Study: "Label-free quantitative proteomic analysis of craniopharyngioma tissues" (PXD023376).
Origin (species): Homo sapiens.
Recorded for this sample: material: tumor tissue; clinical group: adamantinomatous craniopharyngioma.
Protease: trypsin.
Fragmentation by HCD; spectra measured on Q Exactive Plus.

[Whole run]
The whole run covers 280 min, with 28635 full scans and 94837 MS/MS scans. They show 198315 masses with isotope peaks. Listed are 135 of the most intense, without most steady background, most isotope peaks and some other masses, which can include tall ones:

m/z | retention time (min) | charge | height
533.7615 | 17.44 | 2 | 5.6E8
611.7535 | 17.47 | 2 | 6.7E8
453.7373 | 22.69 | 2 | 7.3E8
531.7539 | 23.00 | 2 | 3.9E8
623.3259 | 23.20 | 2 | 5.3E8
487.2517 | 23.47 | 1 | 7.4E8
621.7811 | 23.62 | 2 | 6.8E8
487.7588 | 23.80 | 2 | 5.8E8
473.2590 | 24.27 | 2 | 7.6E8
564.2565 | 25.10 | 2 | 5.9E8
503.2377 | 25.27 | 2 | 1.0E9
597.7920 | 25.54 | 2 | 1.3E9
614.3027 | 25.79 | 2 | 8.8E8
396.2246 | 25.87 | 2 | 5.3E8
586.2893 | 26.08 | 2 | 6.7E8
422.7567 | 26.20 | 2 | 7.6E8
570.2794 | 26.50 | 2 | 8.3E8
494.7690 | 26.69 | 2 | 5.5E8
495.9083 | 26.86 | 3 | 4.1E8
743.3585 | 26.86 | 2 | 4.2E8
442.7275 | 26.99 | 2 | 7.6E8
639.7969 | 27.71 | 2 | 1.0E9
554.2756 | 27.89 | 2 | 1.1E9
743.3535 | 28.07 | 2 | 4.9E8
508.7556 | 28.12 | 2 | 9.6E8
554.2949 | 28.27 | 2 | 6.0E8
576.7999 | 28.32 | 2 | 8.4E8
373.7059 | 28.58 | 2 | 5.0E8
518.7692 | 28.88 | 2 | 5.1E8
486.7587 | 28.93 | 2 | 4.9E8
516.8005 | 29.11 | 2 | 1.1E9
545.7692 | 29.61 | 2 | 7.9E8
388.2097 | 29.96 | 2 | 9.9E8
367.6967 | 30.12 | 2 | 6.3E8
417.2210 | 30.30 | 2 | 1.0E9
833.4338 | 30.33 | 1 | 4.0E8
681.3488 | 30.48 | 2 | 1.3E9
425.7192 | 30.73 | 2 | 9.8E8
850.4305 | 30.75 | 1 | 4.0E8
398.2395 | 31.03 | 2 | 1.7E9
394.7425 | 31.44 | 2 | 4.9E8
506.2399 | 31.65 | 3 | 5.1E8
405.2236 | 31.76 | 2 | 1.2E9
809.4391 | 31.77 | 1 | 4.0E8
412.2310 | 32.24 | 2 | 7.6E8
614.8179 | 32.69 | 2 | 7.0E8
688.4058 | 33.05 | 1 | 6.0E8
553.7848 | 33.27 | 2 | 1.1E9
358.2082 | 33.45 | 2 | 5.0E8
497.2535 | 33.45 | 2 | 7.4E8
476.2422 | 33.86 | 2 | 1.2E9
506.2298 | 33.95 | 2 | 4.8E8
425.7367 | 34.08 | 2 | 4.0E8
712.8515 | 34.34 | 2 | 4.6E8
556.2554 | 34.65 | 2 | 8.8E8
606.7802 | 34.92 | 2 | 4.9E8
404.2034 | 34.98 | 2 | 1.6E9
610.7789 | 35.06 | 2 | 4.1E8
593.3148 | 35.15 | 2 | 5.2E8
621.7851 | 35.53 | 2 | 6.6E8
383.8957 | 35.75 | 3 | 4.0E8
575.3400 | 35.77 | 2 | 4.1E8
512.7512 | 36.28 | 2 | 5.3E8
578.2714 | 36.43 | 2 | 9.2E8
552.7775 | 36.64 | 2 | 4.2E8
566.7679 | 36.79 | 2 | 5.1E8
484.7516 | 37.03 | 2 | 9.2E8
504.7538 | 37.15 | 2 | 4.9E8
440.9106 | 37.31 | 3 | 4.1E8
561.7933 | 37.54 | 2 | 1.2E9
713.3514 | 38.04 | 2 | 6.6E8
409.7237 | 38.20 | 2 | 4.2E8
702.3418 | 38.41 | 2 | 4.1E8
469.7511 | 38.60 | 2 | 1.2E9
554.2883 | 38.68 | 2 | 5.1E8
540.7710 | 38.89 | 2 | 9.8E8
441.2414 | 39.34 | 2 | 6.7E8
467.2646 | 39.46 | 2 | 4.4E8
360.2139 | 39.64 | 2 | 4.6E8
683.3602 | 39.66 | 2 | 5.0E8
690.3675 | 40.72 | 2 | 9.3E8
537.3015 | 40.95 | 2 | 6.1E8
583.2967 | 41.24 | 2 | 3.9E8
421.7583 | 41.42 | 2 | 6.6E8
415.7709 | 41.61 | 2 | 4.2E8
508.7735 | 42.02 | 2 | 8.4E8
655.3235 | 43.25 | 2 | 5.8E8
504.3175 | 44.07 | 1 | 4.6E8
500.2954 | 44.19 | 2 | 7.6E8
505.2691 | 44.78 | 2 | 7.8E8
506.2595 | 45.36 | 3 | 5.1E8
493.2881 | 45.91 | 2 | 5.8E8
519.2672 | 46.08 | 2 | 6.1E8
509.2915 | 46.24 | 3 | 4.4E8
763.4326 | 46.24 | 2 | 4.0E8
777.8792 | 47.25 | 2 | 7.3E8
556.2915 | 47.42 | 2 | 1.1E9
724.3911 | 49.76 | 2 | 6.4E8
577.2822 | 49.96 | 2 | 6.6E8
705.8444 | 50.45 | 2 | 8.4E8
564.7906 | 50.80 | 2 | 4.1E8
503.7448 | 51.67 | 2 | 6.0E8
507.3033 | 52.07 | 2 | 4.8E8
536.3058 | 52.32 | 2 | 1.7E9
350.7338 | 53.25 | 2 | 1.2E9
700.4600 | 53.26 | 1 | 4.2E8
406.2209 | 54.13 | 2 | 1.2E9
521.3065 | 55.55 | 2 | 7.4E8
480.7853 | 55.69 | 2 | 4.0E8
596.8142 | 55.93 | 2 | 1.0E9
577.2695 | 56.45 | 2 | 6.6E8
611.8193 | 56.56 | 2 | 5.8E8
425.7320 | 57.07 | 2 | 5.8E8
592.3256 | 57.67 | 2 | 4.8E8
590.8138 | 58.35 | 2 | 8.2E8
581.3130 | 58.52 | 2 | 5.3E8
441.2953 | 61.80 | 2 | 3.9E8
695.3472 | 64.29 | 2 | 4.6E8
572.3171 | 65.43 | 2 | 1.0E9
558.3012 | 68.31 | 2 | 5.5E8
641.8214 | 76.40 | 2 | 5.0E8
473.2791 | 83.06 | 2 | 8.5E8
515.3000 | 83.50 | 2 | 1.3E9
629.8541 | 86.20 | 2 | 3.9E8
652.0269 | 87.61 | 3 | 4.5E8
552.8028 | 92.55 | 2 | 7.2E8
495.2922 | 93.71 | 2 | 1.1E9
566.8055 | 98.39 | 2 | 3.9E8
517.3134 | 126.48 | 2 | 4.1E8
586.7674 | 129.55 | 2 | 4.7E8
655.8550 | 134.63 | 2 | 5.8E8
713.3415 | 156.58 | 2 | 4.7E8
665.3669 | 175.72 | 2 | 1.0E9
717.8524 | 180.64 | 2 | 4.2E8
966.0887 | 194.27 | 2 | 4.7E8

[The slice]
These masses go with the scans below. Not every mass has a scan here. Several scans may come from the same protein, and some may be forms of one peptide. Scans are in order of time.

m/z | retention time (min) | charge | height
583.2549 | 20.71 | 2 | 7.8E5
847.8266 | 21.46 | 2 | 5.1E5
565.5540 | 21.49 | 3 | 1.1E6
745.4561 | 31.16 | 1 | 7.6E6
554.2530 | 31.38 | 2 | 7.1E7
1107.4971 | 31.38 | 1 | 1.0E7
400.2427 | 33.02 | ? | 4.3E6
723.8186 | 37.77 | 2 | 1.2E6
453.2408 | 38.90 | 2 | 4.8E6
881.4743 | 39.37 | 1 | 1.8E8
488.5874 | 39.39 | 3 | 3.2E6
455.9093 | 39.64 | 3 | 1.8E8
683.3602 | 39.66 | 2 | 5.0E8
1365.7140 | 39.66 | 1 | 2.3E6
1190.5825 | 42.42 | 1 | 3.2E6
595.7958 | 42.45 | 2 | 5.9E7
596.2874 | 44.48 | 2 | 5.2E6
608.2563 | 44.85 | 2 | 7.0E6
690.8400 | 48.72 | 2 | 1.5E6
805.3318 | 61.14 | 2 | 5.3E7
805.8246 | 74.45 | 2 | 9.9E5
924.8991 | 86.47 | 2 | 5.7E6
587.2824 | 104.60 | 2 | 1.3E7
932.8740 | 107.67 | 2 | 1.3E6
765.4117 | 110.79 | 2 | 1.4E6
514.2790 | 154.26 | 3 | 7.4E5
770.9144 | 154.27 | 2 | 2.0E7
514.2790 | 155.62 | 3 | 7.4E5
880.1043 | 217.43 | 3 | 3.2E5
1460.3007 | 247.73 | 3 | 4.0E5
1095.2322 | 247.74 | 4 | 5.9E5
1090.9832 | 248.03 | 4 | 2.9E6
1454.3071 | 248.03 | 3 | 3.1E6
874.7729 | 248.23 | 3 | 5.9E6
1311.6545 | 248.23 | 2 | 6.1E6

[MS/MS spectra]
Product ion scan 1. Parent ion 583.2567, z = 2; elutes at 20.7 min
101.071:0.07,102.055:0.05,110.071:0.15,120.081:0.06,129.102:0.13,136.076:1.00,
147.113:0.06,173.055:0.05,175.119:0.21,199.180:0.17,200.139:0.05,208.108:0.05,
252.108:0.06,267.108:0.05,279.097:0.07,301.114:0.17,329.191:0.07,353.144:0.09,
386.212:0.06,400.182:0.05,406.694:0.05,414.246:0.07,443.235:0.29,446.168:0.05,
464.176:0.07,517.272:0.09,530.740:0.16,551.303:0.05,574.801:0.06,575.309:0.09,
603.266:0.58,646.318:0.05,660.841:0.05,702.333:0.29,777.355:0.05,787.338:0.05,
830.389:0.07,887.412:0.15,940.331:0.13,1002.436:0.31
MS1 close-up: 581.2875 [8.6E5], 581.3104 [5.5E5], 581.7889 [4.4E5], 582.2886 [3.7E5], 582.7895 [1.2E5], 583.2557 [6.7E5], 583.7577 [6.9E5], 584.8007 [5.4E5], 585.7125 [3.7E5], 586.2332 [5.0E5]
Best match: YN(+0.98)GQVC(+57.02)GGPGR (confidence 99%)
From: Integrin beta-2 (ITGB2, P05107)
Identified fragments: {"y1": 175.119, "y3": 329.191, "y4": 386.212, "y5": 443.235, "y6": 603.266, "y7": 702.333, "y8": 830.389, "y9": 887.412, "y10": 1002.436, "b2": 279.097, "b4": 464.176, "b4-H2O": 446.168, "int(N(+0.98)G)": 173.055, "int(N(+0.98)GQ)": 301.114, "int(N(+0.98)GQV)": 400.182, "imm Q": 101.071, "imm Y": 136.076}

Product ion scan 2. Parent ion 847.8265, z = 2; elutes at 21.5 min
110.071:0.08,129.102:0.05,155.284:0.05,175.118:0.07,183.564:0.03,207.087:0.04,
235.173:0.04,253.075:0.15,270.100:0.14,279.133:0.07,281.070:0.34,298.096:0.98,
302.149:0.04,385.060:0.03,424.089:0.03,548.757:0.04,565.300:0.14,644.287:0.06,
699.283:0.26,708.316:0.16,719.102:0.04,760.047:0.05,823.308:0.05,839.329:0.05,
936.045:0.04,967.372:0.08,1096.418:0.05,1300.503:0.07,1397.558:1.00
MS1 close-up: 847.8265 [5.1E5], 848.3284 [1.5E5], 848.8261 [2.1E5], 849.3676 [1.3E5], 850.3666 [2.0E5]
Best match: C(+57.02)HPGFEGSAC(+57.02)QC(+57.02)ER (confidence 90%)
From: Integrin beta-2 (ITGB2, P05107)
Identified fragments: {"y1": 175.118, "y8": 967.372, "y9": 1096.418, "y11": 1300.503, "y12": 1397.558, "y12++": 699.283, "b2": 298.096, "a2": 270.100, "int(PGF)": 302.149, "imm H": 110.071}

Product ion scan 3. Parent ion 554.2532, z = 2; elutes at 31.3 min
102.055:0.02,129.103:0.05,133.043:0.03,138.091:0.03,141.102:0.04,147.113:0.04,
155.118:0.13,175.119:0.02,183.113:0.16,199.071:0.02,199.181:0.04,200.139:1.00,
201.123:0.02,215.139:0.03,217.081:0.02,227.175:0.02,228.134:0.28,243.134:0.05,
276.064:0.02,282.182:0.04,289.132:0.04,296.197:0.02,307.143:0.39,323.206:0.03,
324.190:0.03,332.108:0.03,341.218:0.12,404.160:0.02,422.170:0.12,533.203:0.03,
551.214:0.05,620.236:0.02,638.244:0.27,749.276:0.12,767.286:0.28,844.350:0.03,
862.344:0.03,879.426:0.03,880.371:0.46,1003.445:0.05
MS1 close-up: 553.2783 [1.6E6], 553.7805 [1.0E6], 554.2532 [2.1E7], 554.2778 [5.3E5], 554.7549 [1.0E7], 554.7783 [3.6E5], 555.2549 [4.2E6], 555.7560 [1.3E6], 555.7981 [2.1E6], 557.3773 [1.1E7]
Best match: NLLESEDC(+57.02)K (confidence 99%)
From: Keratin, type I cuticular Ha8 (KRT38, O76015) (or a close relative)
Identified fragments: {"y1": 147.113, "y2": 307.143, "y3": 422.170, "y4": 551.214, "y5": 638.244, "y6": 767.286, "y7": 880.371, "b2": 228.134, "b3": 341.218, "y1-H2O": 129.103, "y2-H2O": 289.132, "y3-H2O": 404.160, "y4-H2O": 533.203, "y5-H2O": 620.236, "y6-H2O": 749.276, "b3-H2O": 323.206, "b3-NH3": 324.190, "a2": 200.139, "int(ES-H2O)": 199.071, "int(LL-CO)": 199.181, "int(LE-CO)": 215.139, "int(ES)": 217.081, "int(LL)": 227.175, "int(LE)": 243.134, "int(DC(+57.02))": 276.064, "int(SED)": 332.108, "imm E": 102.055, "imm C(cam)": 133.043}

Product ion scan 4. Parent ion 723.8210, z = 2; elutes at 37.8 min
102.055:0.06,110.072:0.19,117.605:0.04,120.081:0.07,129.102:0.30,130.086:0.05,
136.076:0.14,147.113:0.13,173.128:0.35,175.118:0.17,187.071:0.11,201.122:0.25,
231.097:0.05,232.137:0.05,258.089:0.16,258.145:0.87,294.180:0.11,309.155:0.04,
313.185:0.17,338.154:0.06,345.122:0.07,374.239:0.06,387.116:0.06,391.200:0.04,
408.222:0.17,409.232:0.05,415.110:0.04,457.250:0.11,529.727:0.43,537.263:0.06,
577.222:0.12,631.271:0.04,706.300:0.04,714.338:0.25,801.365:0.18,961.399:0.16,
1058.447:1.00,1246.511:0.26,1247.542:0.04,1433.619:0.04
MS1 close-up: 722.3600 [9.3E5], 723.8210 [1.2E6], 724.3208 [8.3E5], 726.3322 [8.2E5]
Best match: TVGMPC(+57.02)SPC(+57.02)PQGR (confidence 99%)
From: Keratin, type I cuticular Ha2 (KRT32, Q14532) (or a close relative)
Identified fragments: {"y1": 175.118, "y2": 232.137, "y4": 457.250, "y6": 714.338, "y7": 801.365, "y8": 961.399, "y9": 1058.447, "y9++": 529.727, "y11": 1246.511, "b2": 201.122, "b3": 258.145, "a2": 173.128, "int(PC(+57.02))": 258.089, "int(PC(+57.02)S)": 345.122}

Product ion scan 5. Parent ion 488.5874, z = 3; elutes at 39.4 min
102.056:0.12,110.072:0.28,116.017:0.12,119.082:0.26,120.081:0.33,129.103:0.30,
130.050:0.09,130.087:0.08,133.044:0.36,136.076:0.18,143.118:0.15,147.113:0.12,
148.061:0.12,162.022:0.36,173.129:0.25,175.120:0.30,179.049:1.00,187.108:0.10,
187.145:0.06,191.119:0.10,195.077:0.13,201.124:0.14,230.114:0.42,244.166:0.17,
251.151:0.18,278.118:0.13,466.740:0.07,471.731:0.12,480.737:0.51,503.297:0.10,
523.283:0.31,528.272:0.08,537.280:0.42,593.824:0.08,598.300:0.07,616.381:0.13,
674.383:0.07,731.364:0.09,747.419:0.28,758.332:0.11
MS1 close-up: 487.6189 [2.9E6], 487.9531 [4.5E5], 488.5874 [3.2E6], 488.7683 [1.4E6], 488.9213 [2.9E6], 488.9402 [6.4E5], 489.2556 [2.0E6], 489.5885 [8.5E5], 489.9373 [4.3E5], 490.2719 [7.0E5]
Best match: TQTLQHHNLLVC(+57.02) (confidence 85%)
From: HLA class II histocompatibility antigen, DR beta 5 chain (HLA-DRB5, Q30154)
Identified fragments: {"y1": 179.049, "y2": 278.118, "b2": 230.114, "b8++": 480.737, "b9++": 537.280, "b10++": 593.824, "b8-H2O++": 471.731, "b9-H2O++": 528.272, "imm H": 110.072, "imm C(cam)": 133.044}

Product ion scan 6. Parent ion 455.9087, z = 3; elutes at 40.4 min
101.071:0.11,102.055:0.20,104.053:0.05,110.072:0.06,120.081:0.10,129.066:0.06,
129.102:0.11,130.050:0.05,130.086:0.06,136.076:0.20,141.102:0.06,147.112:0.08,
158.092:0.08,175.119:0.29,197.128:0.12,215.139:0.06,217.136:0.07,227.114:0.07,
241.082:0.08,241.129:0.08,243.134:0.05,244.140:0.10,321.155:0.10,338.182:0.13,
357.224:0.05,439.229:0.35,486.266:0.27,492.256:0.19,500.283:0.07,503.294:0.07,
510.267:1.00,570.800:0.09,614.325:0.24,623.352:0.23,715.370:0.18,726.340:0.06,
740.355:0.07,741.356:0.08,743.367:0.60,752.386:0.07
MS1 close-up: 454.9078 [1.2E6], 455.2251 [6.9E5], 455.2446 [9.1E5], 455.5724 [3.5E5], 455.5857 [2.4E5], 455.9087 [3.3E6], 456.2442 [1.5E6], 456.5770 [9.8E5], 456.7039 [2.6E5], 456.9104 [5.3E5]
Best match: SRLEQEIATYR (confidence 90%)
From: Keratin, type I cytoskeletal 19 (KRT19, P08727) (or a close relative)
Identified fragments: {"y1": 175.119, "y2": 338.182, "y3": 439.229, "y4": 510.267, "y5": 623.352, "y6": 752.386, "b2": 244.140, "b3": 357.224, "b4": 486.266, "b5": 614.325, "b6": 743.367, "y1-NH3": 158.092, "y2-NH3": 321.155, "y4-H2O": 492.256, "b2-NH3": 227.114, "b6-NH3": 726.340, "a6": 715.370, "int(LE-CO)": 215.139, "int(LE)": 243.134, "imm Q": 101.071, "imm E": 102.055, "imm Y": 136.076}

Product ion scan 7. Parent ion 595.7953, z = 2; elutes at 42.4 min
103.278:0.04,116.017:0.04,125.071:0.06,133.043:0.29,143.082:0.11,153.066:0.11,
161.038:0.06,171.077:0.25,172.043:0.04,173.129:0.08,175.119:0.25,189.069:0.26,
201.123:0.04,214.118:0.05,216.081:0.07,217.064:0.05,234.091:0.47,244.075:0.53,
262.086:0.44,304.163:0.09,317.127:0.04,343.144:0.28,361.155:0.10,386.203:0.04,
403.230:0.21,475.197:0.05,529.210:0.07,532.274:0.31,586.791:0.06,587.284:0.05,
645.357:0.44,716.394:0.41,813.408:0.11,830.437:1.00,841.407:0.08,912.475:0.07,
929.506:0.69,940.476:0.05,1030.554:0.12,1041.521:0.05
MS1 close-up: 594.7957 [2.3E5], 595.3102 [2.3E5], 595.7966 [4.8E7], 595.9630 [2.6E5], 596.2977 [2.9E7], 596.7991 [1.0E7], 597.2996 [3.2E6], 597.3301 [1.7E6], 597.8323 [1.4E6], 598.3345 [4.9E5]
Best match: C(+57.02)TVNALEVER (confidence 99%)
From: Keratin, type I cuticular Ha8 (KRT38, O76015) (or a close relative)
Identified fragments: {"y1": 175.119, "y2": 304.163, "y3": 403.230, "y4": 532.274, "y5": 645.357, "y6": 716.394, "y7": 830.437, "y8": 929.506, "y9": 1030.554, "b2": 262.086, "b3": 361.155, "b4": 475.197, "y3-NH3": 386.203, "y7-NH3": 813.408, "y8-NH3": 912.475, "b2-H2O": 244.075, "b3-H2O": 343.144, "b5-NH3": 529.210, "a1": 133.043, "a2": 234.091, "precursor-H2O++": 586.791, "precursor-NH3++": 587.284, "int(TV-CO)": 173.129, "int(TV)": 201.123, "int(VN)": 214.118}

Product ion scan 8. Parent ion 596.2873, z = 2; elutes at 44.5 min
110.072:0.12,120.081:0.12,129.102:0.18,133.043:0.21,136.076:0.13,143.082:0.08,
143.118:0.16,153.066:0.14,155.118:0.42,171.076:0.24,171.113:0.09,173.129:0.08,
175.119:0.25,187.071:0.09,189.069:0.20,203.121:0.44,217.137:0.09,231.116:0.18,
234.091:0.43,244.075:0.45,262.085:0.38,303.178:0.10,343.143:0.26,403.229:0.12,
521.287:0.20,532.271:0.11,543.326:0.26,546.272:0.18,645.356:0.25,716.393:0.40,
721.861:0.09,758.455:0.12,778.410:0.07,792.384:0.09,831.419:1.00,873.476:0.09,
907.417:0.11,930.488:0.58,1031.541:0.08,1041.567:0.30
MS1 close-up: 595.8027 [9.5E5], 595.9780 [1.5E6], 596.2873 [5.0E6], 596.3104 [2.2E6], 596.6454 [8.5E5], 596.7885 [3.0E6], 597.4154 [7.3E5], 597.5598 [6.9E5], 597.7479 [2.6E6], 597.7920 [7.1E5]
Relative to scan 7, this peptide measures about 0.98 Da heavier. Shared peaks include scan 7's b2, y1, y3, y4, y5 and y6. Moved by the same mass: that scan's y7 to 831.419, y8 to 930.488, y9 to 1031.541.
Best match: C(+57.02)TVN(+0.98)ALEVER (confidence 99%)
From: Keratin, type I cuticular Ha8 (KRT38, O76015) (or a close relative)
Identified fragments: {"y1": 175.119, "y3": 403.229, "y4": 532.271, "y5": 645.356, "y6": 716.393, "y7": 831.419, "y8": 930.488, "y9": 1031.541, "b2": 262.085, "b2-H2O": 244.075, "b3-H2O": 343.143, "a1": 133.043, "a2": 234.091, "int(N(+0.98)A)": 187.071}

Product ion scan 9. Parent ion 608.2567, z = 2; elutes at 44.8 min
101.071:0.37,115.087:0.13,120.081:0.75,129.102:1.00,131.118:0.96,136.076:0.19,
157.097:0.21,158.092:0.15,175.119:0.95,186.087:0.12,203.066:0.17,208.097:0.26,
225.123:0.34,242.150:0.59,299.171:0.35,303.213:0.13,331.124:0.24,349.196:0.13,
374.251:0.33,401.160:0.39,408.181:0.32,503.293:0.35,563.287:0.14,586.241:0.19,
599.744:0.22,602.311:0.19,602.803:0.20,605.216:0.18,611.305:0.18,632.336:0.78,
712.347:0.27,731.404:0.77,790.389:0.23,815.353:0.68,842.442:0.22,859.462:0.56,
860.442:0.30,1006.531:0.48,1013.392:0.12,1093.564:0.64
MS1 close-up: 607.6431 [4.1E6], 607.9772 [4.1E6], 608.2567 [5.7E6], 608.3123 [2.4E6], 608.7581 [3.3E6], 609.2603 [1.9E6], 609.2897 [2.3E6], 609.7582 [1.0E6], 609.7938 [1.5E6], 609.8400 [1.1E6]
Best match: unknown
Some peaks fit a peptide that may have been co-isolated: LQGVSDQSFQVEEAKR, 3+, precursor 607.64. Ions: y1 175.119, b2 242.150, b3 299.171, y2 303.213, y3 374.251, y4 503.293, y5 632.336, y6 731.404, y7 859.462, y8 1006.531, y9 1093.564

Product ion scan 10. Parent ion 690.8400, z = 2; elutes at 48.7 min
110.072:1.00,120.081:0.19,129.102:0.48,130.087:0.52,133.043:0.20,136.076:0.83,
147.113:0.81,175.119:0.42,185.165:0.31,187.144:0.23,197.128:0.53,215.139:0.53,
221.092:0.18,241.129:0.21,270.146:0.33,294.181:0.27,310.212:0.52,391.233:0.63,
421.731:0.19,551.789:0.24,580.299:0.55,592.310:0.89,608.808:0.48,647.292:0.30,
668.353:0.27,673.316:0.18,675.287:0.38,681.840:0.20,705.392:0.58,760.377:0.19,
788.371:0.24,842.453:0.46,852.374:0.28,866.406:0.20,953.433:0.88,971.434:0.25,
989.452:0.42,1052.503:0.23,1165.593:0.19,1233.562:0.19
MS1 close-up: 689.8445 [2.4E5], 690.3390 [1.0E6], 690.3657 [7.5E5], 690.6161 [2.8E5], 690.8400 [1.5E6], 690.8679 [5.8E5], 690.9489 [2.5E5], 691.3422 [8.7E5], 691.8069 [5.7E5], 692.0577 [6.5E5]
Best match: STVLQSELESC(+57.02)K (confidence 50%)
From: Geranylgeranyl transferase type-2 subunit alpha (RABGGTA, Q92696), if the peptide is right
Identified fragments: {"y1": 147.113, "y7": 852.374, "y1-H2O": 129.102, "y1-NH3": 130.087, "b3-H2O": 270.146, "precursor-H2O++": 681.840, "imm C(cam)": 133.043}

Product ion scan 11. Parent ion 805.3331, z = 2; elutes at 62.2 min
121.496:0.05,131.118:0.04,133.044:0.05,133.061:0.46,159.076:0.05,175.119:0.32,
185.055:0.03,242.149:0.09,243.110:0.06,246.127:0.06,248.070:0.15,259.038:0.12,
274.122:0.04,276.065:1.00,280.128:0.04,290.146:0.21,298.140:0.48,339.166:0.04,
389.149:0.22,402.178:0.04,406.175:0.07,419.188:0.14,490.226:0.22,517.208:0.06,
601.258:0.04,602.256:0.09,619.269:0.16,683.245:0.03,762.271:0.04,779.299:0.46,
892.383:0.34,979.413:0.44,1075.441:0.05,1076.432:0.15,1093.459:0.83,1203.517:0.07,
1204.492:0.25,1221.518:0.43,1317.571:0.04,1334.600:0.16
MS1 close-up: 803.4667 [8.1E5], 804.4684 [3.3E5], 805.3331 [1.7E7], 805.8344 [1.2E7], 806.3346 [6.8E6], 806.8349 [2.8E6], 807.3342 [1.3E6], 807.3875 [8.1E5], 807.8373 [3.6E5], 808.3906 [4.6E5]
Best match: DC(+57.02)LQNSLC(+57.02)EAEDR (confidence 99%)
From: Keratin, type I cuticular Ha8 (KRT38, O76015) (or a close relative)
Identified fragments: {"y1": 175.119, "y2": 290.146, "y3": 419.188, "y4": 490.226, "y5": 619.269, "y6": 779.299, "y7": 892.383, "y8": 979.413, "y9": 1093.459, "y10": 1221.518, "y11": 1334.600, "b2": 276.065, "b3": 389.149, "b4": 517.208, "y5-H2O": 601.258, "y6-NH3": 762.271, "y9-H2O": 1075.441, "y9-NH3": 1076.432, "y10-H2O": 1203.517, "y10-NH3": 1204.492, "y10-H2O++": 602.256, "y11-NH3": 1317.571, "a2": 248.070, "int(LQ)": 242.149, "int(QN)": 243.110, "int(C(+57.02)L-CO)": 246.127, "int(C(+57.02)L)": 274.122, "int(C(+57.02)LQ)": 402.178, "imm C(cam)": 133.044}

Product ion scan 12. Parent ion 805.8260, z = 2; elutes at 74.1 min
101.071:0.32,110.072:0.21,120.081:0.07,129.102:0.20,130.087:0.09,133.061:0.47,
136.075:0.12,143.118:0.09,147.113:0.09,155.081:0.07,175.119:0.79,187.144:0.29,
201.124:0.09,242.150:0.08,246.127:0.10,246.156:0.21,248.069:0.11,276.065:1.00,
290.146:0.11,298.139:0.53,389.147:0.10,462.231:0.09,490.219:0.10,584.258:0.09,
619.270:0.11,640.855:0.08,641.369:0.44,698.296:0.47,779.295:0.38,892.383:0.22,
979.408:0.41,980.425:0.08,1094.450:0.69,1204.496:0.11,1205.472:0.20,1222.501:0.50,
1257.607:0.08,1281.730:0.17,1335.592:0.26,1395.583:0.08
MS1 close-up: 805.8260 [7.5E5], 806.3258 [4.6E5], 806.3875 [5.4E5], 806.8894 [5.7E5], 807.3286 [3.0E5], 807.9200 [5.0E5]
Against scan 11, this peptide measures about 0.99 Da heavier. Shared peaks include that scan's b3, y1, y2, y4, y5, y6, y7 and y8. Shifted by that mass: that scan's y9 to 1094.450, y10 to 1222.501, y11 to 1335.592.
Best match: DC(+57.02)LQN(+0.98)SLC(+57.02)EAEDR (confidence 99%)
From: Keratin, type I cuticular Ha8 (KRT38, O76015) (or a close relative)
Identified fragments: {"y1": 175.119, "y2": 290.146, "y4": 490.219, "y5": 619.270, "y6": 779.295, "y7": 892.383, "y8": 979.408, "y9": 1094.450, "y10": 1222.501, "y11": 1335.592, "b2": 276.065, "b3": 389.147, "y10-H2O": 1204.496, "y10-NH3": 1205.472, "a2": 248.069, "int(SL)": 201.124, "int(LQ)": 242.150, "imm Q": 101.071}

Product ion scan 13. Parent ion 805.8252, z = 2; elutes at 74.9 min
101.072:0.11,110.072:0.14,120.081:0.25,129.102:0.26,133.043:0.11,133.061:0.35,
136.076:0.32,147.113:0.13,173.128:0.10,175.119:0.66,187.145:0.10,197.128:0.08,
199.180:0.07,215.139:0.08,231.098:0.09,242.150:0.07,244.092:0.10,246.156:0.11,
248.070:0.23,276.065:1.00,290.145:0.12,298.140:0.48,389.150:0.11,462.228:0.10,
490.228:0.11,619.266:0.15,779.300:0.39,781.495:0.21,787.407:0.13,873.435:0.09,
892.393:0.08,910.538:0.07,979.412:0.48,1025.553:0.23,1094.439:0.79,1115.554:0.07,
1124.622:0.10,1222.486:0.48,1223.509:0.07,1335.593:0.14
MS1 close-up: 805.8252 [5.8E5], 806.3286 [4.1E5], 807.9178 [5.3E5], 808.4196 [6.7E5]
The same precursor as scan 12. Shared peaks include scan 12's y4, y5, y6, y7, y8, y9, y10 and y11.
Best match: DC(+57.02)LQN(+0.98)SLC(+57.02)EAEDR (confidence 99%)
From: Keratin, type I cuticular Ha8 (KRT38, O76015) (or a close relative)
Identified fragments: {"y1": 175.119, "y2": 290.145, "y4": 490.228, "y5": 619.266, "y6": 779.300, "y7": 892.393, "y8": 979.412, "y9": 1094.439, "y10": 1222.486, "y11": 1335.593, "b2": 276.065, "b3": 389.150, "a2": 248.070, "int(LQ)": 242.150, "int(QN(+0.98))": 244.092, "imm Q": 101.072, "imm C(cam)": 133.043}

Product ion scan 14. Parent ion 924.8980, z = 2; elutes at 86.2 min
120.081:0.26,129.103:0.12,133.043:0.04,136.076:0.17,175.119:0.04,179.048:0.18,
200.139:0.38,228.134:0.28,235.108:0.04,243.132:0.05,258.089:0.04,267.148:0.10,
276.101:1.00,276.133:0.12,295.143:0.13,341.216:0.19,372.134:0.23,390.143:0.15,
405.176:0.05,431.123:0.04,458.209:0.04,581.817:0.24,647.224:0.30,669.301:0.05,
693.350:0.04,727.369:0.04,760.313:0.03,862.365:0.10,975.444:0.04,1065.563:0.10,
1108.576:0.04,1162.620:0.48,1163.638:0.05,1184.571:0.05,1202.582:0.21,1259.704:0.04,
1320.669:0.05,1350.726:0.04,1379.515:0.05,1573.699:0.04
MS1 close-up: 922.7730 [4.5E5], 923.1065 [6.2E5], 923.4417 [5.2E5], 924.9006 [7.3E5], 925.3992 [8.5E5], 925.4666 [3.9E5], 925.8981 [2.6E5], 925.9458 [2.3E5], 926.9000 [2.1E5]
Best match: SLLENEDC(+57.02)KLPC(+57.02)NPC(+57.02) (confidence 90%)
From: Keratin, type I cuticular Ha2 (KRT32, Q14532) (or a close relative)
Identified fragments: {"y1": 179.048, "y2": 276.101, "y3": 390.143, "y5": 647.224, "y6": 760.313, "b10": 1202.582, "b13": 1573.699, "y2-H2O": 258.089, "y3-H2O": 372.134, "b6-NH3": 669.301, "b10-H2O": 1184.571, "imm C(cam)": 133.043}

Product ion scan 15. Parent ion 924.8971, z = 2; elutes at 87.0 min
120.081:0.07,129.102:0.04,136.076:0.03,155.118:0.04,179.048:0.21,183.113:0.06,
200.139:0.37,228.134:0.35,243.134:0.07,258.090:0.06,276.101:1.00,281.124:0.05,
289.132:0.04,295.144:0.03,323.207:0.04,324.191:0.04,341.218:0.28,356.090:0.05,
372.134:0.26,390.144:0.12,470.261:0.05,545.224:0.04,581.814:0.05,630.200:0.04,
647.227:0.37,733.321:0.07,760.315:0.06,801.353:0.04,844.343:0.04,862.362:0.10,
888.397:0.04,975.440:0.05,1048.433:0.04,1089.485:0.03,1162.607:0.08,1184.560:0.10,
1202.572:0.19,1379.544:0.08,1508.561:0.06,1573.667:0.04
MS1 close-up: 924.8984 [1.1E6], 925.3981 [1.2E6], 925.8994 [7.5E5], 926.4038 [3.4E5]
Same precursor as scan 14. Recurring here: that scan's b10, y1, y2, y3, y5 and y6.
Best match: SLLENEDC(+57.02)KLPC(+57.02)NPC(+57.02) (confidence 99%)
From: Keratin, type I cuticular Ha2 (KRT32, Q14532) (or a close relative)
Identified fragments: {"y1": 179.048, "y2": 276.101, "y3": 390.144, "y5": 647.227, "y6": 760.315, "y7": 888.397, "y8": 1048.433, "b9": 1089.485, "b10": 1202.572, "y2-H2O": 258.090, "y3-H2O": 372.134, "y5-NH3": 630.200, "b2-H2O": 183.113, "b10-H2O": 1184.560, "int(LE)": 243.134, "int(C(+57.02)K)": 289.132, "int(LLEN)": 470.261}

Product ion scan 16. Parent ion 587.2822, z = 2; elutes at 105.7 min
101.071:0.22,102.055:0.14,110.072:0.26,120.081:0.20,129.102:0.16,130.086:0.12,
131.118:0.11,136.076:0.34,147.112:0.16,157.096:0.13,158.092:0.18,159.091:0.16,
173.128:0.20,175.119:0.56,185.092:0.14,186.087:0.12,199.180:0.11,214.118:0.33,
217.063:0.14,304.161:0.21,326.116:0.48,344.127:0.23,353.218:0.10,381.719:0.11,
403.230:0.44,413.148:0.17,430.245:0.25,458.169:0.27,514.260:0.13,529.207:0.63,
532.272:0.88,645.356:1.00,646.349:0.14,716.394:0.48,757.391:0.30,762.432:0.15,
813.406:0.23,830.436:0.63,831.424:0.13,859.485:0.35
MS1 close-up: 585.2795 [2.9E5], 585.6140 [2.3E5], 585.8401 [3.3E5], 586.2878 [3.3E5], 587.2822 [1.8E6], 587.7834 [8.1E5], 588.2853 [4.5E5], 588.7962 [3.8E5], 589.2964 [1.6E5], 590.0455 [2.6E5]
Against scan 7, the neutral mass is about 17.03 Da lighter. Recurring here: that scan's y1, y2, y3, y4, y5, y6 and y7. Shifted by that mass: scan 7's b3 to 344.127, b4 to 458.169.
Best match: C(+39.99)TVNALEVER (confidence 70%)
From: Keratin, type I cuticular Ha8 (KRT38, O76015) (or a close relative), if the peptide is right
Identified fragments: {"y1": 175.119, "y2": 304.161, "y3": 403.230, "y4": 532.272, "y5": 645.356, "y6": 716.394, "y7": 830.436, "b3": 344.127, "b4": 458.169, "b5": 529.207, "y1-NH3": 158.092, "y4-H2O": 514.260, "y7-NH3": 813.406, "b3-H2O": 326.116, "a2": 217.063, "int(NA)": 186.087, "int(VN)": 214.118, "imm E": 102.055}

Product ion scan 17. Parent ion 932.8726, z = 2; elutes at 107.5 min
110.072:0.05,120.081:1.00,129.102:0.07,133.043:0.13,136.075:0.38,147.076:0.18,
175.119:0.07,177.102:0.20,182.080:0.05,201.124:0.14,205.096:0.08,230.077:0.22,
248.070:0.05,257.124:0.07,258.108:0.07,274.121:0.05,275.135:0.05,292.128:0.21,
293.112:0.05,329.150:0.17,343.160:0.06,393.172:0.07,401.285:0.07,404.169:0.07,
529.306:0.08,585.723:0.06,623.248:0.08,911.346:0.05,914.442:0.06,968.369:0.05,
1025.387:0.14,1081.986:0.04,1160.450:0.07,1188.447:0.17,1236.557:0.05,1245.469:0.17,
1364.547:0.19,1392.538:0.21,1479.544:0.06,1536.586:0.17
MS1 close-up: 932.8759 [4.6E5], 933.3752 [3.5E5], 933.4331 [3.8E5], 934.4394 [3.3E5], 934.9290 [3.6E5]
Best match: SC(+57.02)RPSC(+57.02)YGGYGFSGFY (confidence 99%)
From: Keratin-associated protein 19-5 (KRTAP19-5, Q3LI72) (or a close relative)
Identified fragments: {"y1": 182.080, "y2": 329.150, "b2": 248.070, "b3": 404.169, "b7": 911.346, "b8": 968.369, "b9": 1025.387, "b10": 1188.447, "b11": 1245.469, "b11++": 623.248, "b12": 1392.538, "b14": 1536.586, "b10-H2O++": 585.723, "a10": 1160.450, "a12": 1364.547, "int(GF-CO)": 177.102, "int(GF)": 205.096, "int(GFS)": 292.128, "imm F": 120.081, "imm C(cam)": 133.043, "imm Y": 136.075}

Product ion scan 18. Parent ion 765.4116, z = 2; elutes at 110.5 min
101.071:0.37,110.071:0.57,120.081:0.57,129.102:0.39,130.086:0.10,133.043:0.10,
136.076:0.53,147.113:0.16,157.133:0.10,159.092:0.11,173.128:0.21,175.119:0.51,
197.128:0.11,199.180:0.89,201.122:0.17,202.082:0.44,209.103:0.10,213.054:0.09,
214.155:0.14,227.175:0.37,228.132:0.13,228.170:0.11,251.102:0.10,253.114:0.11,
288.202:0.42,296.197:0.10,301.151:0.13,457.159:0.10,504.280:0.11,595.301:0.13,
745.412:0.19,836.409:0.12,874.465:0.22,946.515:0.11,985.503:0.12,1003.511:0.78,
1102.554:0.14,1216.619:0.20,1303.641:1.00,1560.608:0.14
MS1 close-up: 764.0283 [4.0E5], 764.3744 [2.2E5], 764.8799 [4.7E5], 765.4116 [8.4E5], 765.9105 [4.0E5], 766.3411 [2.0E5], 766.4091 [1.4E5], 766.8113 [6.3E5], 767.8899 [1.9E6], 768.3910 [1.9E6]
Best match: LISNVEEQLSEIR (confidence 99%)
From: Keratin, type I cuticular Ha8 (KRT38, O76015) (or a close relative)
Identified fragments: {"y1": 175.119, "y2": 288.202, "y4": 504.280, "y6": 745.412, "y7": 874.465, "y8": 1003.511, "y9": 1102.554, "y10": 1216.619, "y11": 1303.641, "b2": 227.175, "y8-H2O": 985.503, "b3-H2O": 296.197, "a2": 199.180, "int(IS-CO)": 173.128, "int(IS)": 201.122, "int(SN)": 202.082, "int(SNV)": 301.151, "imm Q": 101.071}

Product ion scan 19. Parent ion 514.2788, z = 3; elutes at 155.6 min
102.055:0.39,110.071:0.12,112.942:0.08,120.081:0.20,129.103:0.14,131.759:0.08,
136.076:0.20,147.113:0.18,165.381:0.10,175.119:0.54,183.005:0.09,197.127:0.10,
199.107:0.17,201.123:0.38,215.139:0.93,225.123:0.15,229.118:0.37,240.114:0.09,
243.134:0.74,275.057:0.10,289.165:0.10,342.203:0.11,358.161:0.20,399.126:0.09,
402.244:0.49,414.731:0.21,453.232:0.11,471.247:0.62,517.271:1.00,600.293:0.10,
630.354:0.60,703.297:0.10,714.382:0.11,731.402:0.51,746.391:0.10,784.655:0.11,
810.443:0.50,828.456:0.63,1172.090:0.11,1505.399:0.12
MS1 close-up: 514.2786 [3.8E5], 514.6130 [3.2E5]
Best match: IELDIEPTIDLNR (confidence 99%)
From: Keratin, type I cuticular Ha8 (KRT38, O76015) (or a close relative)
Identified fragments: {"y1": 175.119, "y2": 289.165, "y3": 402.244, "y4": 517.271, "y5": 630.354, "y6": 731.402, "y7": 828.456, "y7++": 414.731, "y12++": 714.382, "b2": 243.134, "b4": 471.247, "y7-H2O": 810.443, "b2-H2O": 225.123, "b4-H2O": 453.232, "a2": 215.139, "int(PT)": 199.107, "int(LD-CO)": 201.123, "int(LD)": 229.118, "int(LDI)": 342.203, "int(ELD)": 358.161, "imm E": 102.055}

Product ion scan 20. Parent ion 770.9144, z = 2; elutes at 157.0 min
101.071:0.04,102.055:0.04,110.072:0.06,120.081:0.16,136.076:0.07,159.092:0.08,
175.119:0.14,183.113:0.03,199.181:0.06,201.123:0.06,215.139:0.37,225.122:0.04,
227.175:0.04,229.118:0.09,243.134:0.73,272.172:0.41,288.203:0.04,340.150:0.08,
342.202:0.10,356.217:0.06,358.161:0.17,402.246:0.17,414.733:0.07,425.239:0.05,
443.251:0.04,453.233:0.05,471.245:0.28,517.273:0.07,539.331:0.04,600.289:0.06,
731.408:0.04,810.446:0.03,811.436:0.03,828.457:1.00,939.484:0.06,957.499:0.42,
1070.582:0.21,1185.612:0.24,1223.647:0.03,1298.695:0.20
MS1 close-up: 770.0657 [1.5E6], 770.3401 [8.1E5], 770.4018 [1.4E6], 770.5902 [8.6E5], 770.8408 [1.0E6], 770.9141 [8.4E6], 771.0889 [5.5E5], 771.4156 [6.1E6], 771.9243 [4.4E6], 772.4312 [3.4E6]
Same neutral mass as scan 19, in a different charge state. The peaks in common include that scan's b2, b4, y1, y3, y4, y6, y7 and y7++.
Best match: IELDIEPTIDLNR (confidence 99%)
From: Keratin, type I cuticular Ha8 (KRT38, O76015) (or a close relative)
Identified fragments: {"y1": 175.119, "y3": 402.246, "y4": 517.273, "y6": 731.408, "y7": 828.457, "y7++": 414.733, "y8": 957.499, "y9": 1070.582, "y10": 1185.612, "y11": 1298.695, "b2": 243.134, "b3": 356.217, "b4": 471.245, "y7-H2O": 810.446, "y7-NH3": 811.436, "y8-H2O": 939.484, "b2-H2O": 225.122, "b4-H2O": 453.233, "a2": 215.139, "a4": 443.251, "int(LD-CO)": 201.123, "int(LD)": 229.118, "int(ELD-H2O)": 340.150, "int(LDI)": 342.202, "int(ELD)": 358.161, "imm E": 102.055}

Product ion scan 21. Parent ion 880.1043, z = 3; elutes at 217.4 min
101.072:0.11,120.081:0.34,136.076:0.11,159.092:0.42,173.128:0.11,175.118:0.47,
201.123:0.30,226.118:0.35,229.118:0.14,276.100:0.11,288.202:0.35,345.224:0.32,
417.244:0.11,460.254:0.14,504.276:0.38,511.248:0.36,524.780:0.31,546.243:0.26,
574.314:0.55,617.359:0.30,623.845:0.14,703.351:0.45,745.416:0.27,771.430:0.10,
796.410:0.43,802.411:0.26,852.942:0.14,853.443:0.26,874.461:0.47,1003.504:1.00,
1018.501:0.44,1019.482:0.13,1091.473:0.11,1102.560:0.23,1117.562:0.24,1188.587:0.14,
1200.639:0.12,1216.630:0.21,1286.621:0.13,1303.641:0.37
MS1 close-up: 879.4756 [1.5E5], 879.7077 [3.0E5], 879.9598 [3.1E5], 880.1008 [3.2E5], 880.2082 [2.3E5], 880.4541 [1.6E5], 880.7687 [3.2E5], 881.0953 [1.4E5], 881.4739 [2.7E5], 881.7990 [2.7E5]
Relative to scan 18, the neutral mass is about 1108.48 Da heavier. Recurring here: that scan's y1, y2, y4, y6, y7, y8, y9 and y11.
Best match: FGTELAQM(+15.99)QSLISNVEEQLSEIR (confidence 99%)
From: Keratin, type I cuticular Ha8 (KRT38, O76015) (or a close relative)
Identified fragments: {"y1": 175.118, "y2": 288.202, "y3": 417.244, "y4": 504.276, "y5": 617.359, "y6": 745.416, "y7": 874.461, "y8": 1003.504, "y9": 1102.560, "y11": 1303.641, "y11-NH3": 1286.621, "b10-H2O": 1091.473, "int(SL-CO)": 173.128, "int(SL)": 201.123, "int(VE)": 229.118, "int(QM(+15.99))": 276.100, "imm Q": 101.072, "imm F": 120.081}

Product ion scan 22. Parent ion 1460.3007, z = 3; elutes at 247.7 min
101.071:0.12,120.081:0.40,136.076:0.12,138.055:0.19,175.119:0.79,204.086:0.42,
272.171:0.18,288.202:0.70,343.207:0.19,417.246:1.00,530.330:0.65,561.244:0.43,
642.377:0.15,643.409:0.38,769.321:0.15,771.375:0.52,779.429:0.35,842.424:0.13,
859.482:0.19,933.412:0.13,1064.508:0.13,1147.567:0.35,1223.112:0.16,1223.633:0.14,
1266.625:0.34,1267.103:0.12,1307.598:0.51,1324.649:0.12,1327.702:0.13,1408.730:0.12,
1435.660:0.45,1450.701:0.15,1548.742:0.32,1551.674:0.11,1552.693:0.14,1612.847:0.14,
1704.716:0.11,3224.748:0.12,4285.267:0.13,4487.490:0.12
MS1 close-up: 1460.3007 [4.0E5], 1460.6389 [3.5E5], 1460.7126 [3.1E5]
Best match: QDVEQWFQAQSEGISLQDM(+15.99)SC(+57.02)SEELQC(+57.02)C(+57.02)QSEILELR selected as M+2 (confidence 25%); else QDVEQWFQAQ(+0.98)SEGISLQDM(+15.99)SC(+57.02)SEELQC(+57.02)C(+57.02)QSEILELR selected as M+1 (confidence 25%); else QDVEQWFQAQSEGISLQ(+0.98)DM(+15.99)SC(+57.02)SEELQC(+57.02)C(+57.02)QSEILELR selected as M+1 (confidence 20%); else QDVEQWFQ(+0.98)AQSEGISLQDM(+15.99)SC(+57.02)SEELQC(+57.02)C(+57.02)QSEILELR selected as M+1 (confidence 20%)
Deamidation and a 13C precursor both add about 1 Da.
From: Keratin, type I cuticular Ha8 (KRT38, O76015) (or a close relative)
Identified fragments under the best match: {"y1": 175.119, "y2": 288.202, "y3": 417.246, "y4": 530.330, "y5": 643.409, "y7": 859.482, "y9": 1147.567, "y10": 1307.598, "y11": 1435.660, "y12": 1548.742, "b7": 933.412, "b6-NH3": 769.321, "a1": 101.071, "imm F": 120.081}

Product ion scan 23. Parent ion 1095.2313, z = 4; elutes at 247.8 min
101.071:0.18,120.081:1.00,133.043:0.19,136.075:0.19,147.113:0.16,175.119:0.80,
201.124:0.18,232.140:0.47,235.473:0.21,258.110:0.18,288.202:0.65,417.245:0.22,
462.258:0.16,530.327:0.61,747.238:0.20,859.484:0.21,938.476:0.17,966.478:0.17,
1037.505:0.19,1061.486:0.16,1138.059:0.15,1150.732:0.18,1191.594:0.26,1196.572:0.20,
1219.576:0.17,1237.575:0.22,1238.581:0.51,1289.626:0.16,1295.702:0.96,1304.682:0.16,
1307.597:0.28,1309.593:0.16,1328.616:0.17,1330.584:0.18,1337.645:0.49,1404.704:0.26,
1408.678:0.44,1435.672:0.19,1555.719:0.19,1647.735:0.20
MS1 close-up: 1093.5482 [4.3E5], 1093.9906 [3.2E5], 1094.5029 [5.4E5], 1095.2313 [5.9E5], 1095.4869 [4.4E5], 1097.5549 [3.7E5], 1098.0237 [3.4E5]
Best match: QDVEQWFQAQSEGISLQDM(+15.99)SC(+57.02)SEELQC(+57.02)C(+57.02)QSEILELR selected as M+1 (confidence 50%)
From: Keratin, type I cuticular Ha8 (KRT38, O76015) (or a close relative), if the peptide is right
Identified fragments: {"y1": 175.119, "y2": 288.202, "y3": 417.245, "y4": 530.327, "y7": 859.484, "y10": 1307.597, "y11": 1435.672, "b11-NH3": 1330.584, "a1": 101.071, "imm F": 120.081, "imm C(cam)": 133.043}

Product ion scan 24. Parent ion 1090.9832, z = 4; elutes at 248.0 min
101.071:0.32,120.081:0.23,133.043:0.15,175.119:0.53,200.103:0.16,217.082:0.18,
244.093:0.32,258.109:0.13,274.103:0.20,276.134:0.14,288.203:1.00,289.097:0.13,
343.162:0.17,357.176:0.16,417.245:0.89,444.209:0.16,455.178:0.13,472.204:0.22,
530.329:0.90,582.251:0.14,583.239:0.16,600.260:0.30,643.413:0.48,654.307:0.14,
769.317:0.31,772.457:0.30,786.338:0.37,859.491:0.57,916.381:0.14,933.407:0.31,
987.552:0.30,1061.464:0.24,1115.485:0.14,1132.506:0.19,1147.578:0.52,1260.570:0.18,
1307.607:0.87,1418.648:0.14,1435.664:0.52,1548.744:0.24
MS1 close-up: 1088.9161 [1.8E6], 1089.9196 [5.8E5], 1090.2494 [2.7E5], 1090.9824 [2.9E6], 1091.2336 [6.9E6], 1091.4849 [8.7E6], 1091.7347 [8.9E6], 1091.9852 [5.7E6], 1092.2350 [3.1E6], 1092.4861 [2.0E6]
Best match: QDVEQWFQAQSEGISLQDMSC(+57.02)SEELQC(+57.02)C(+57.02)QSEILELR (confidence 99%)
From: Keratin, type I cuticular Ha8 (KRT38, O76015) (or a close relative)
Identified fragments: {"y1": 175.119, "y2": 288.203, "y3": 417.245, "y4": 530.329, "y5": 643.413, "y6": 772.457, "y7": 859.491, "y8": 987.552, "y9": 1147.578, "y10": 1307.607, "y10++": 654.307, "y11": 1435.664, "y12": 1548.744, "b2": 244.093, "b3": 343.162, "b4": 472.204, "b5": 600.260, "b6": 786.338, "b7": 933.407, "b8": 1061.464, "b9": 1132.506, "b10": 1260.570, "y11-NH3": 1418.648, "b4-NH3": 455.178, "b5-H2O": 582.251, "b5-NH3": 583.239, "b6-NH3": 769.317, "b7-NH3": 916.381, "b9-NH3": 1115.485, "a1": 101.071, "a4": 444.209, "int(QA)": 200.103, "int(SE)": 217.082, "int(EQ)": 258.109, "int(SEG)": 274.103, "int(FQ)": 276.134, "int(QC(+57.02))": 289.097, "int(VEQ)": 357.176, "imm F": 120.081, "imm C(cam)": 133.043}

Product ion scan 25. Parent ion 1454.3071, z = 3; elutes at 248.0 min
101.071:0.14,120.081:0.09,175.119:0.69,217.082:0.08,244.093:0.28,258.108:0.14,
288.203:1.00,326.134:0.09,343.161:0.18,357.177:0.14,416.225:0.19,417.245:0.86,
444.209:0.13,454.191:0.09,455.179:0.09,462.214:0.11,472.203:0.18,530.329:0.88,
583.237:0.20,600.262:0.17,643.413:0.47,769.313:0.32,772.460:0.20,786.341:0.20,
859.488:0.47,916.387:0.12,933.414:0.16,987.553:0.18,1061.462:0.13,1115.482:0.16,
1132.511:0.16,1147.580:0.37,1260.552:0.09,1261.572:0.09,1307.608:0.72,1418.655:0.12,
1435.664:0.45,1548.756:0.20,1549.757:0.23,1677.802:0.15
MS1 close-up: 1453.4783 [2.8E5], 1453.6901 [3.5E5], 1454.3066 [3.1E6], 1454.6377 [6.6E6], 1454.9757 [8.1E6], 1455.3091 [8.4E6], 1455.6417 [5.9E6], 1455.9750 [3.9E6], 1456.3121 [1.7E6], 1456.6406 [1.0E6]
The same neutral mass as scan 24, at another charge and at about the same time. Shared peaks include scan 24's y5, y6, y7, y8, y9, y10, y11 and y12.
Best match: QDVEQWFQAQSEGISLQDMSC(+57.02)SEELQC(+57.02)C(+57.02)QSEILELR (confidence 99%)
From: Keratin, type I cuticular Ha8 (KRT38, O76015) (or a close relative)
Identified fragments: {"y1": 175.119, "y2": 288.203, "y3": 417.245, "y4": 530.329, "y5": 643.413, "y6": 772.460, "y7": 859.488, "y8": 987.553, "y9": 1147.580, "y10": 1307.608, "y11": 1435.664, "y12": 1548.756, "y13": 1677.802, "b2": 244.093, "b3": 343.161, "b4": 472.203, "b5": 600.262, "b6": 786.341, "b7": 933.414, "b8": 1061.462, "b9": 1132.511, "b10": 1260.552, "b3-NH3": 326.134, "b4-H2O": 454.191, "b4-NH3": 455.179, "b5-NH3": 583.237, "b6-NH3": 769.313, "b7-NH3": 916.387, "b9-NH3": 1115.482, "a1": 101.071, "a4": 444.209, "int(SE)": 217.082, "int(EQ)": 258.108, "int(VEQ)": 357.177, "int(QWF)": 462.214, "imm F": 120.081, "y12 isotope": 1549.757}

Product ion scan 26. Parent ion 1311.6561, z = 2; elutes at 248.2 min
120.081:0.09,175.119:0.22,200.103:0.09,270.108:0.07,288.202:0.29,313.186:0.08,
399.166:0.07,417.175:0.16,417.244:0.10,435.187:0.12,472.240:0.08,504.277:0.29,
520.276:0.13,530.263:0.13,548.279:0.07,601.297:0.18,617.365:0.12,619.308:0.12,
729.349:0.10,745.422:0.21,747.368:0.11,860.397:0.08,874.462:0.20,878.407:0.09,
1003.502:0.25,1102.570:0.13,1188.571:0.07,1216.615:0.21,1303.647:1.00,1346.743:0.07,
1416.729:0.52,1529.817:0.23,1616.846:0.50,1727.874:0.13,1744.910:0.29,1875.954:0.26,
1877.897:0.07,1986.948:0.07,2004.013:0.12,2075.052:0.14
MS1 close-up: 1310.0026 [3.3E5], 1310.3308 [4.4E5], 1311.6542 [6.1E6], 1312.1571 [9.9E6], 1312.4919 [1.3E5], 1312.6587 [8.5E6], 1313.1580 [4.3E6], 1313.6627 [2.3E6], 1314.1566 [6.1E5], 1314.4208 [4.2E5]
Relative to scan 21, this peptide measures about 15.99 Da lighter. Shared peaks include that scan's y3, y4, y5, y6, y7, y8, y9 and y11.
Best match: FGTELAQMQSLISNVEEQLSEIR (confidence 99%)
From: Keratin, type I cuticular Ha8 (KRT38, O76015) (or a close relative)
Identified fragments: {"y1": 175.119, "y2": 288.202, "y3": 417.244, "y4": 504.277, "y5": 617.365, "y6": 745.422, "y7": 874.462, "y8": 1003.502, "y9": 1102.570, "y10": 1216.615, "y11": 1303.647, "y12": 1416.729, "y13": 1529.817, "y14": 1616.846, "y15": 1744.910, "y16": 1875.954, "y17": 2004.013, "y18": 2075.052, "b4": 435.187, "b6": 619.308, "b7": 747.368, "b8": 878.407, "b17": 1877.897, "y15-NH3": 1727.874, "b4-H2O": 417.175, "b5-H2O": 530.263, "b6-H2O": 601.297, "b7-H2O": 729.349, "b8-H2O": 860.397, "b11-H2O": 1188.571, "int(AQ)": 200.103, "int(LAQ)": 313.186, "imm F": 120.081}

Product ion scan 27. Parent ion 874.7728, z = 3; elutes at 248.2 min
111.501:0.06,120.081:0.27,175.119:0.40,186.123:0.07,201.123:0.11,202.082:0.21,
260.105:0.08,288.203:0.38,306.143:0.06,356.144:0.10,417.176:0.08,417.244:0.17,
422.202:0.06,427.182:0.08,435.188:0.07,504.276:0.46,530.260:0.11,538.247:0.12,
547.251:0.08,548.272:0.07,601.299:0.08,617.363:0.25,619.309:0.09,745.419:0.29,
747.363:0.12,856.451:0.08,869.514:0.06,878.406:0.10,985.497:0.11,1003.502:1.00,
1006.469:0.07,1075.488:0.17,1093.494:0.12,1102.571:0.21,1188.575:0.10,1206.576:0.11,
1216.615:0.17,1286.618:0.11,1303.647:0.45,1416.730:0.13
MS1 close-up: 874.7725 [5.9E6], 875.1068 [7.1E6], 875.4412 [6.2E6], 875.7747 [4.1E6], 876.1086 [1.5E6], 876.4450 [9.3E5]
Same neutral mass as scan 26, at another charge and at about the same time. The peaks in common include that scan's y4, y5, y6, y8, y9, y10, y11 and y12.
Best match: FGTELAQMQSLISNVEEQLSEIR (confidence 99%)
From: Keratin, type I cuticular Ha8 (KRT38, O76015) (or a close relative)
Identified fragments: {"y1": 175.119, "y2": 288.203, "y3": 417.244, "y4": 504.276, "y5": 617.363, "y6": 745.419, "y8": 1003.502, "y9": 1102.571, "y10": 1216.615, "y11": 1303.647, "y12": 1416.730, "b3": 306.143, "b4": 435.188, "b5": 548.272, "b6": 619.309, "b7": 747.363, "b8": 878.406, "b9": 1006.469, "b10": 1093.494, "b11": 1206.576, "y7-H2O": 856.451, "y8-H2O": 985.497, "y11-NH3": 1286.618, "b4-H2O": 417.176, "b5-H2O": 530.260, "b6-H2O": 601.299, "b10-H2O": 1075.488, "b11-H2O": 1188.575, "int(SL)": 201.123, "int(SN)": 202.082, "int(QM)": 260.105, "imm F": 120.081}

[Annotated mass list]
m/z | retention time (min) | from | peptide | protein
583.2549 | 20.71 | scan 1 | YN(+0.98)GQVC(+57.02)GGPGR | ITGB2
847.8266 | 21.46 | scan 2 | C(+57.02)HPGFEGSAC(+57.02)QC(+57.02)ER | ITGB2
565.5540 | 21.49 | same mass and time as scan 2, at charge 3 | C(+57.02)HPGFEGSAC(+57.02)QC(+57.02)ER | ITGB2
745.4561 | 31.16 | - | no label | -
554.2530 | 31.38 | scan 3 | NLLESEDC(+57.02)K | KRT38 (or a close relative)
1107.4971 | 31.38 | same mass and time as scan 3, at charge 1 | NLLESEDC(+57.02)K | KRT38 (or a close relative)
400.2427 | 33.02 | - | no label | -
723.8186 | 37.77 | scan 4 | TVGMPC(+57.02)SPC(+57.02)PQGR | KRT32 (or a close relative)
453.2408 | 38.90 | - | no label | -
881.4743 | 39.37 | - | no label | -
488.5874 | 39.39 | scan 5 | TQTLQHHNLLVC(+57.02) | HLA-DRB5
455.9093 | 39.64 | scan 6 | SRLEQEIATYR | KRT19 (or a close relative)
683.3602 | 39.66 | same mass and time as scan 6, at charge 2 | SRLEQEIATYR | KRT19 (or a close relative)
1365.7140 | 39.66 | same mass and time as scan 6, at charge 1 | SRLEQEIATYR | KRT19 (or a close relative)
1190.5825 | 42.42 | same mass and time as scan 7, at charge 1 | C(+57.02)TVNALEVER | KRT38 (or a close relative)
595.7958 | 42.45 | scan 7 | C(+57.02)TVNALEVER | KRT38 (or a close relative)
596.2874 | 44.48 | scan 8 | C(+57.02)TVN(+0.98)ALEVER | KRT38 (or a close relative)
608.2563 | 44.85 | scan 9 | no label | -
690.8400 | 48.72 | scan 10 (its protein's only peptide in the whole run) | STVLQSELESC(+57.02)K (uncertain) | RABGGTA, if the peptide is right (rests on one peptide)
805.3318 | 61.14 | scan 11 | DC(+57.02)LQNSLC(+57.02)EAEDR | KRT38 (or a close relative)
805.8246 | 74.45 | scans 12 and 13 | DC(+57.02)LQN(+0.98)SLC(+57.02)EAEDR | KRT38 (or a close relative)
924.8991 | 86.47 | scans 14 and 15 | SLLENEDC(+57.02)KLPC(+57.02)NPC(+57.02) | KRT32 (or a close relative)
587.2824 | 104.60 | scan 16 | C(+39.99)TVNALEVER (uncertain) | KRT38 (or a close relative), if the peptide is right
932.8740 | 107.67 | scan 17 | SC(+57.02)RPSC(+57.02)YGGYGFSGFY | KRTAP19-5 (or a close relative)
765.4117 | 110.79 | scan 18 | LISNVEEQLSEIR | KRT38 (or a close relative)
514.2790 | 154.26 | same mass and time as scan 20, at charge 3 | IELDIEPTIDLNR | KRT38 (or a close relative)
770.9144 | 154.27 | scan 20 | IELDIEPTIDLNR | KRT38 (or a close relative)
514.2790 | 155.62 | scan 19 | IELDIEPTIDLNR | KRT38 (or a close relative)
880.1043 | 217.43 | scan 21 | FGTELAQM(+15.99)QSLISNVEEQLSEIR | KRT38 (or a close relative)
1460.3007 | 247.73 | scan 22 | QDVEQWFQAQSEGISLQDM(+15.99)SC(+57.02)SEELQC(+57.02)C(+57.02)QSEILELR selected as M+2 (uncertain) | KRT38 (or a close relative)
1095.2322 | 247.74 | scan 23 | QDVEQWFQAQSEGISLQDM(+15.99)SC(+57.02)SEELQC(+57.02)C(+57.02)QSEILELR selected as M+1 (only a guess) | KRT38 (or a close relative), if the peptide is right
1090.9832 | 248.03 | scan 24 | QDVEQWFQAQSEGISLQDMSC(+57.02)SEELQC(+57.02)C(+57.02)QSEILELR | KRT38 (or a close relative)
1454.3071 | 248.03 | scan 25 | QDVEQWFQAQSEGISLQDMSC(+57.02)SEELQC(+57.02)C(+57.02)QSEILELR | KRT38 (or a close relative)
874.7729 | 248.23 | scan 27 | FGTELAQMQSLISNVEEQLSEIR | KRT38 (or a close relative)
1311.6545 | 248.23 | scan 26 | FGTELAQMQSLISNVEEQLSEIR | KRT38 (or a close relative)

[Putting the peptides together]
- Scans 1 and 2: 2 peptides of Integrin beta-2 (ITGB2, P05107). These scans cover residues 544-554 and 564-577 of its 769 residues.
- Scans 3, 7, 8, 11, 12, 13, 18, 19, 20, 21, 22, 24, 25, 26 and 27: 7 peptides of Keratin, type I cuticular Ha8 (KRT38, O76015). These scans cover residues 259-271, 289-334, 342-377 and 406-414 of its 456 residues. 4 of the peptides could also come from a close relative. Scans 16 and 23 may belong here too.
- Scans 4, 14 and 15: 2 peptides of Keratin, type I cuticular Ha2 (KRT32, Q14532). These scans cover residues 398-412 and 435-447 of its 448 residues.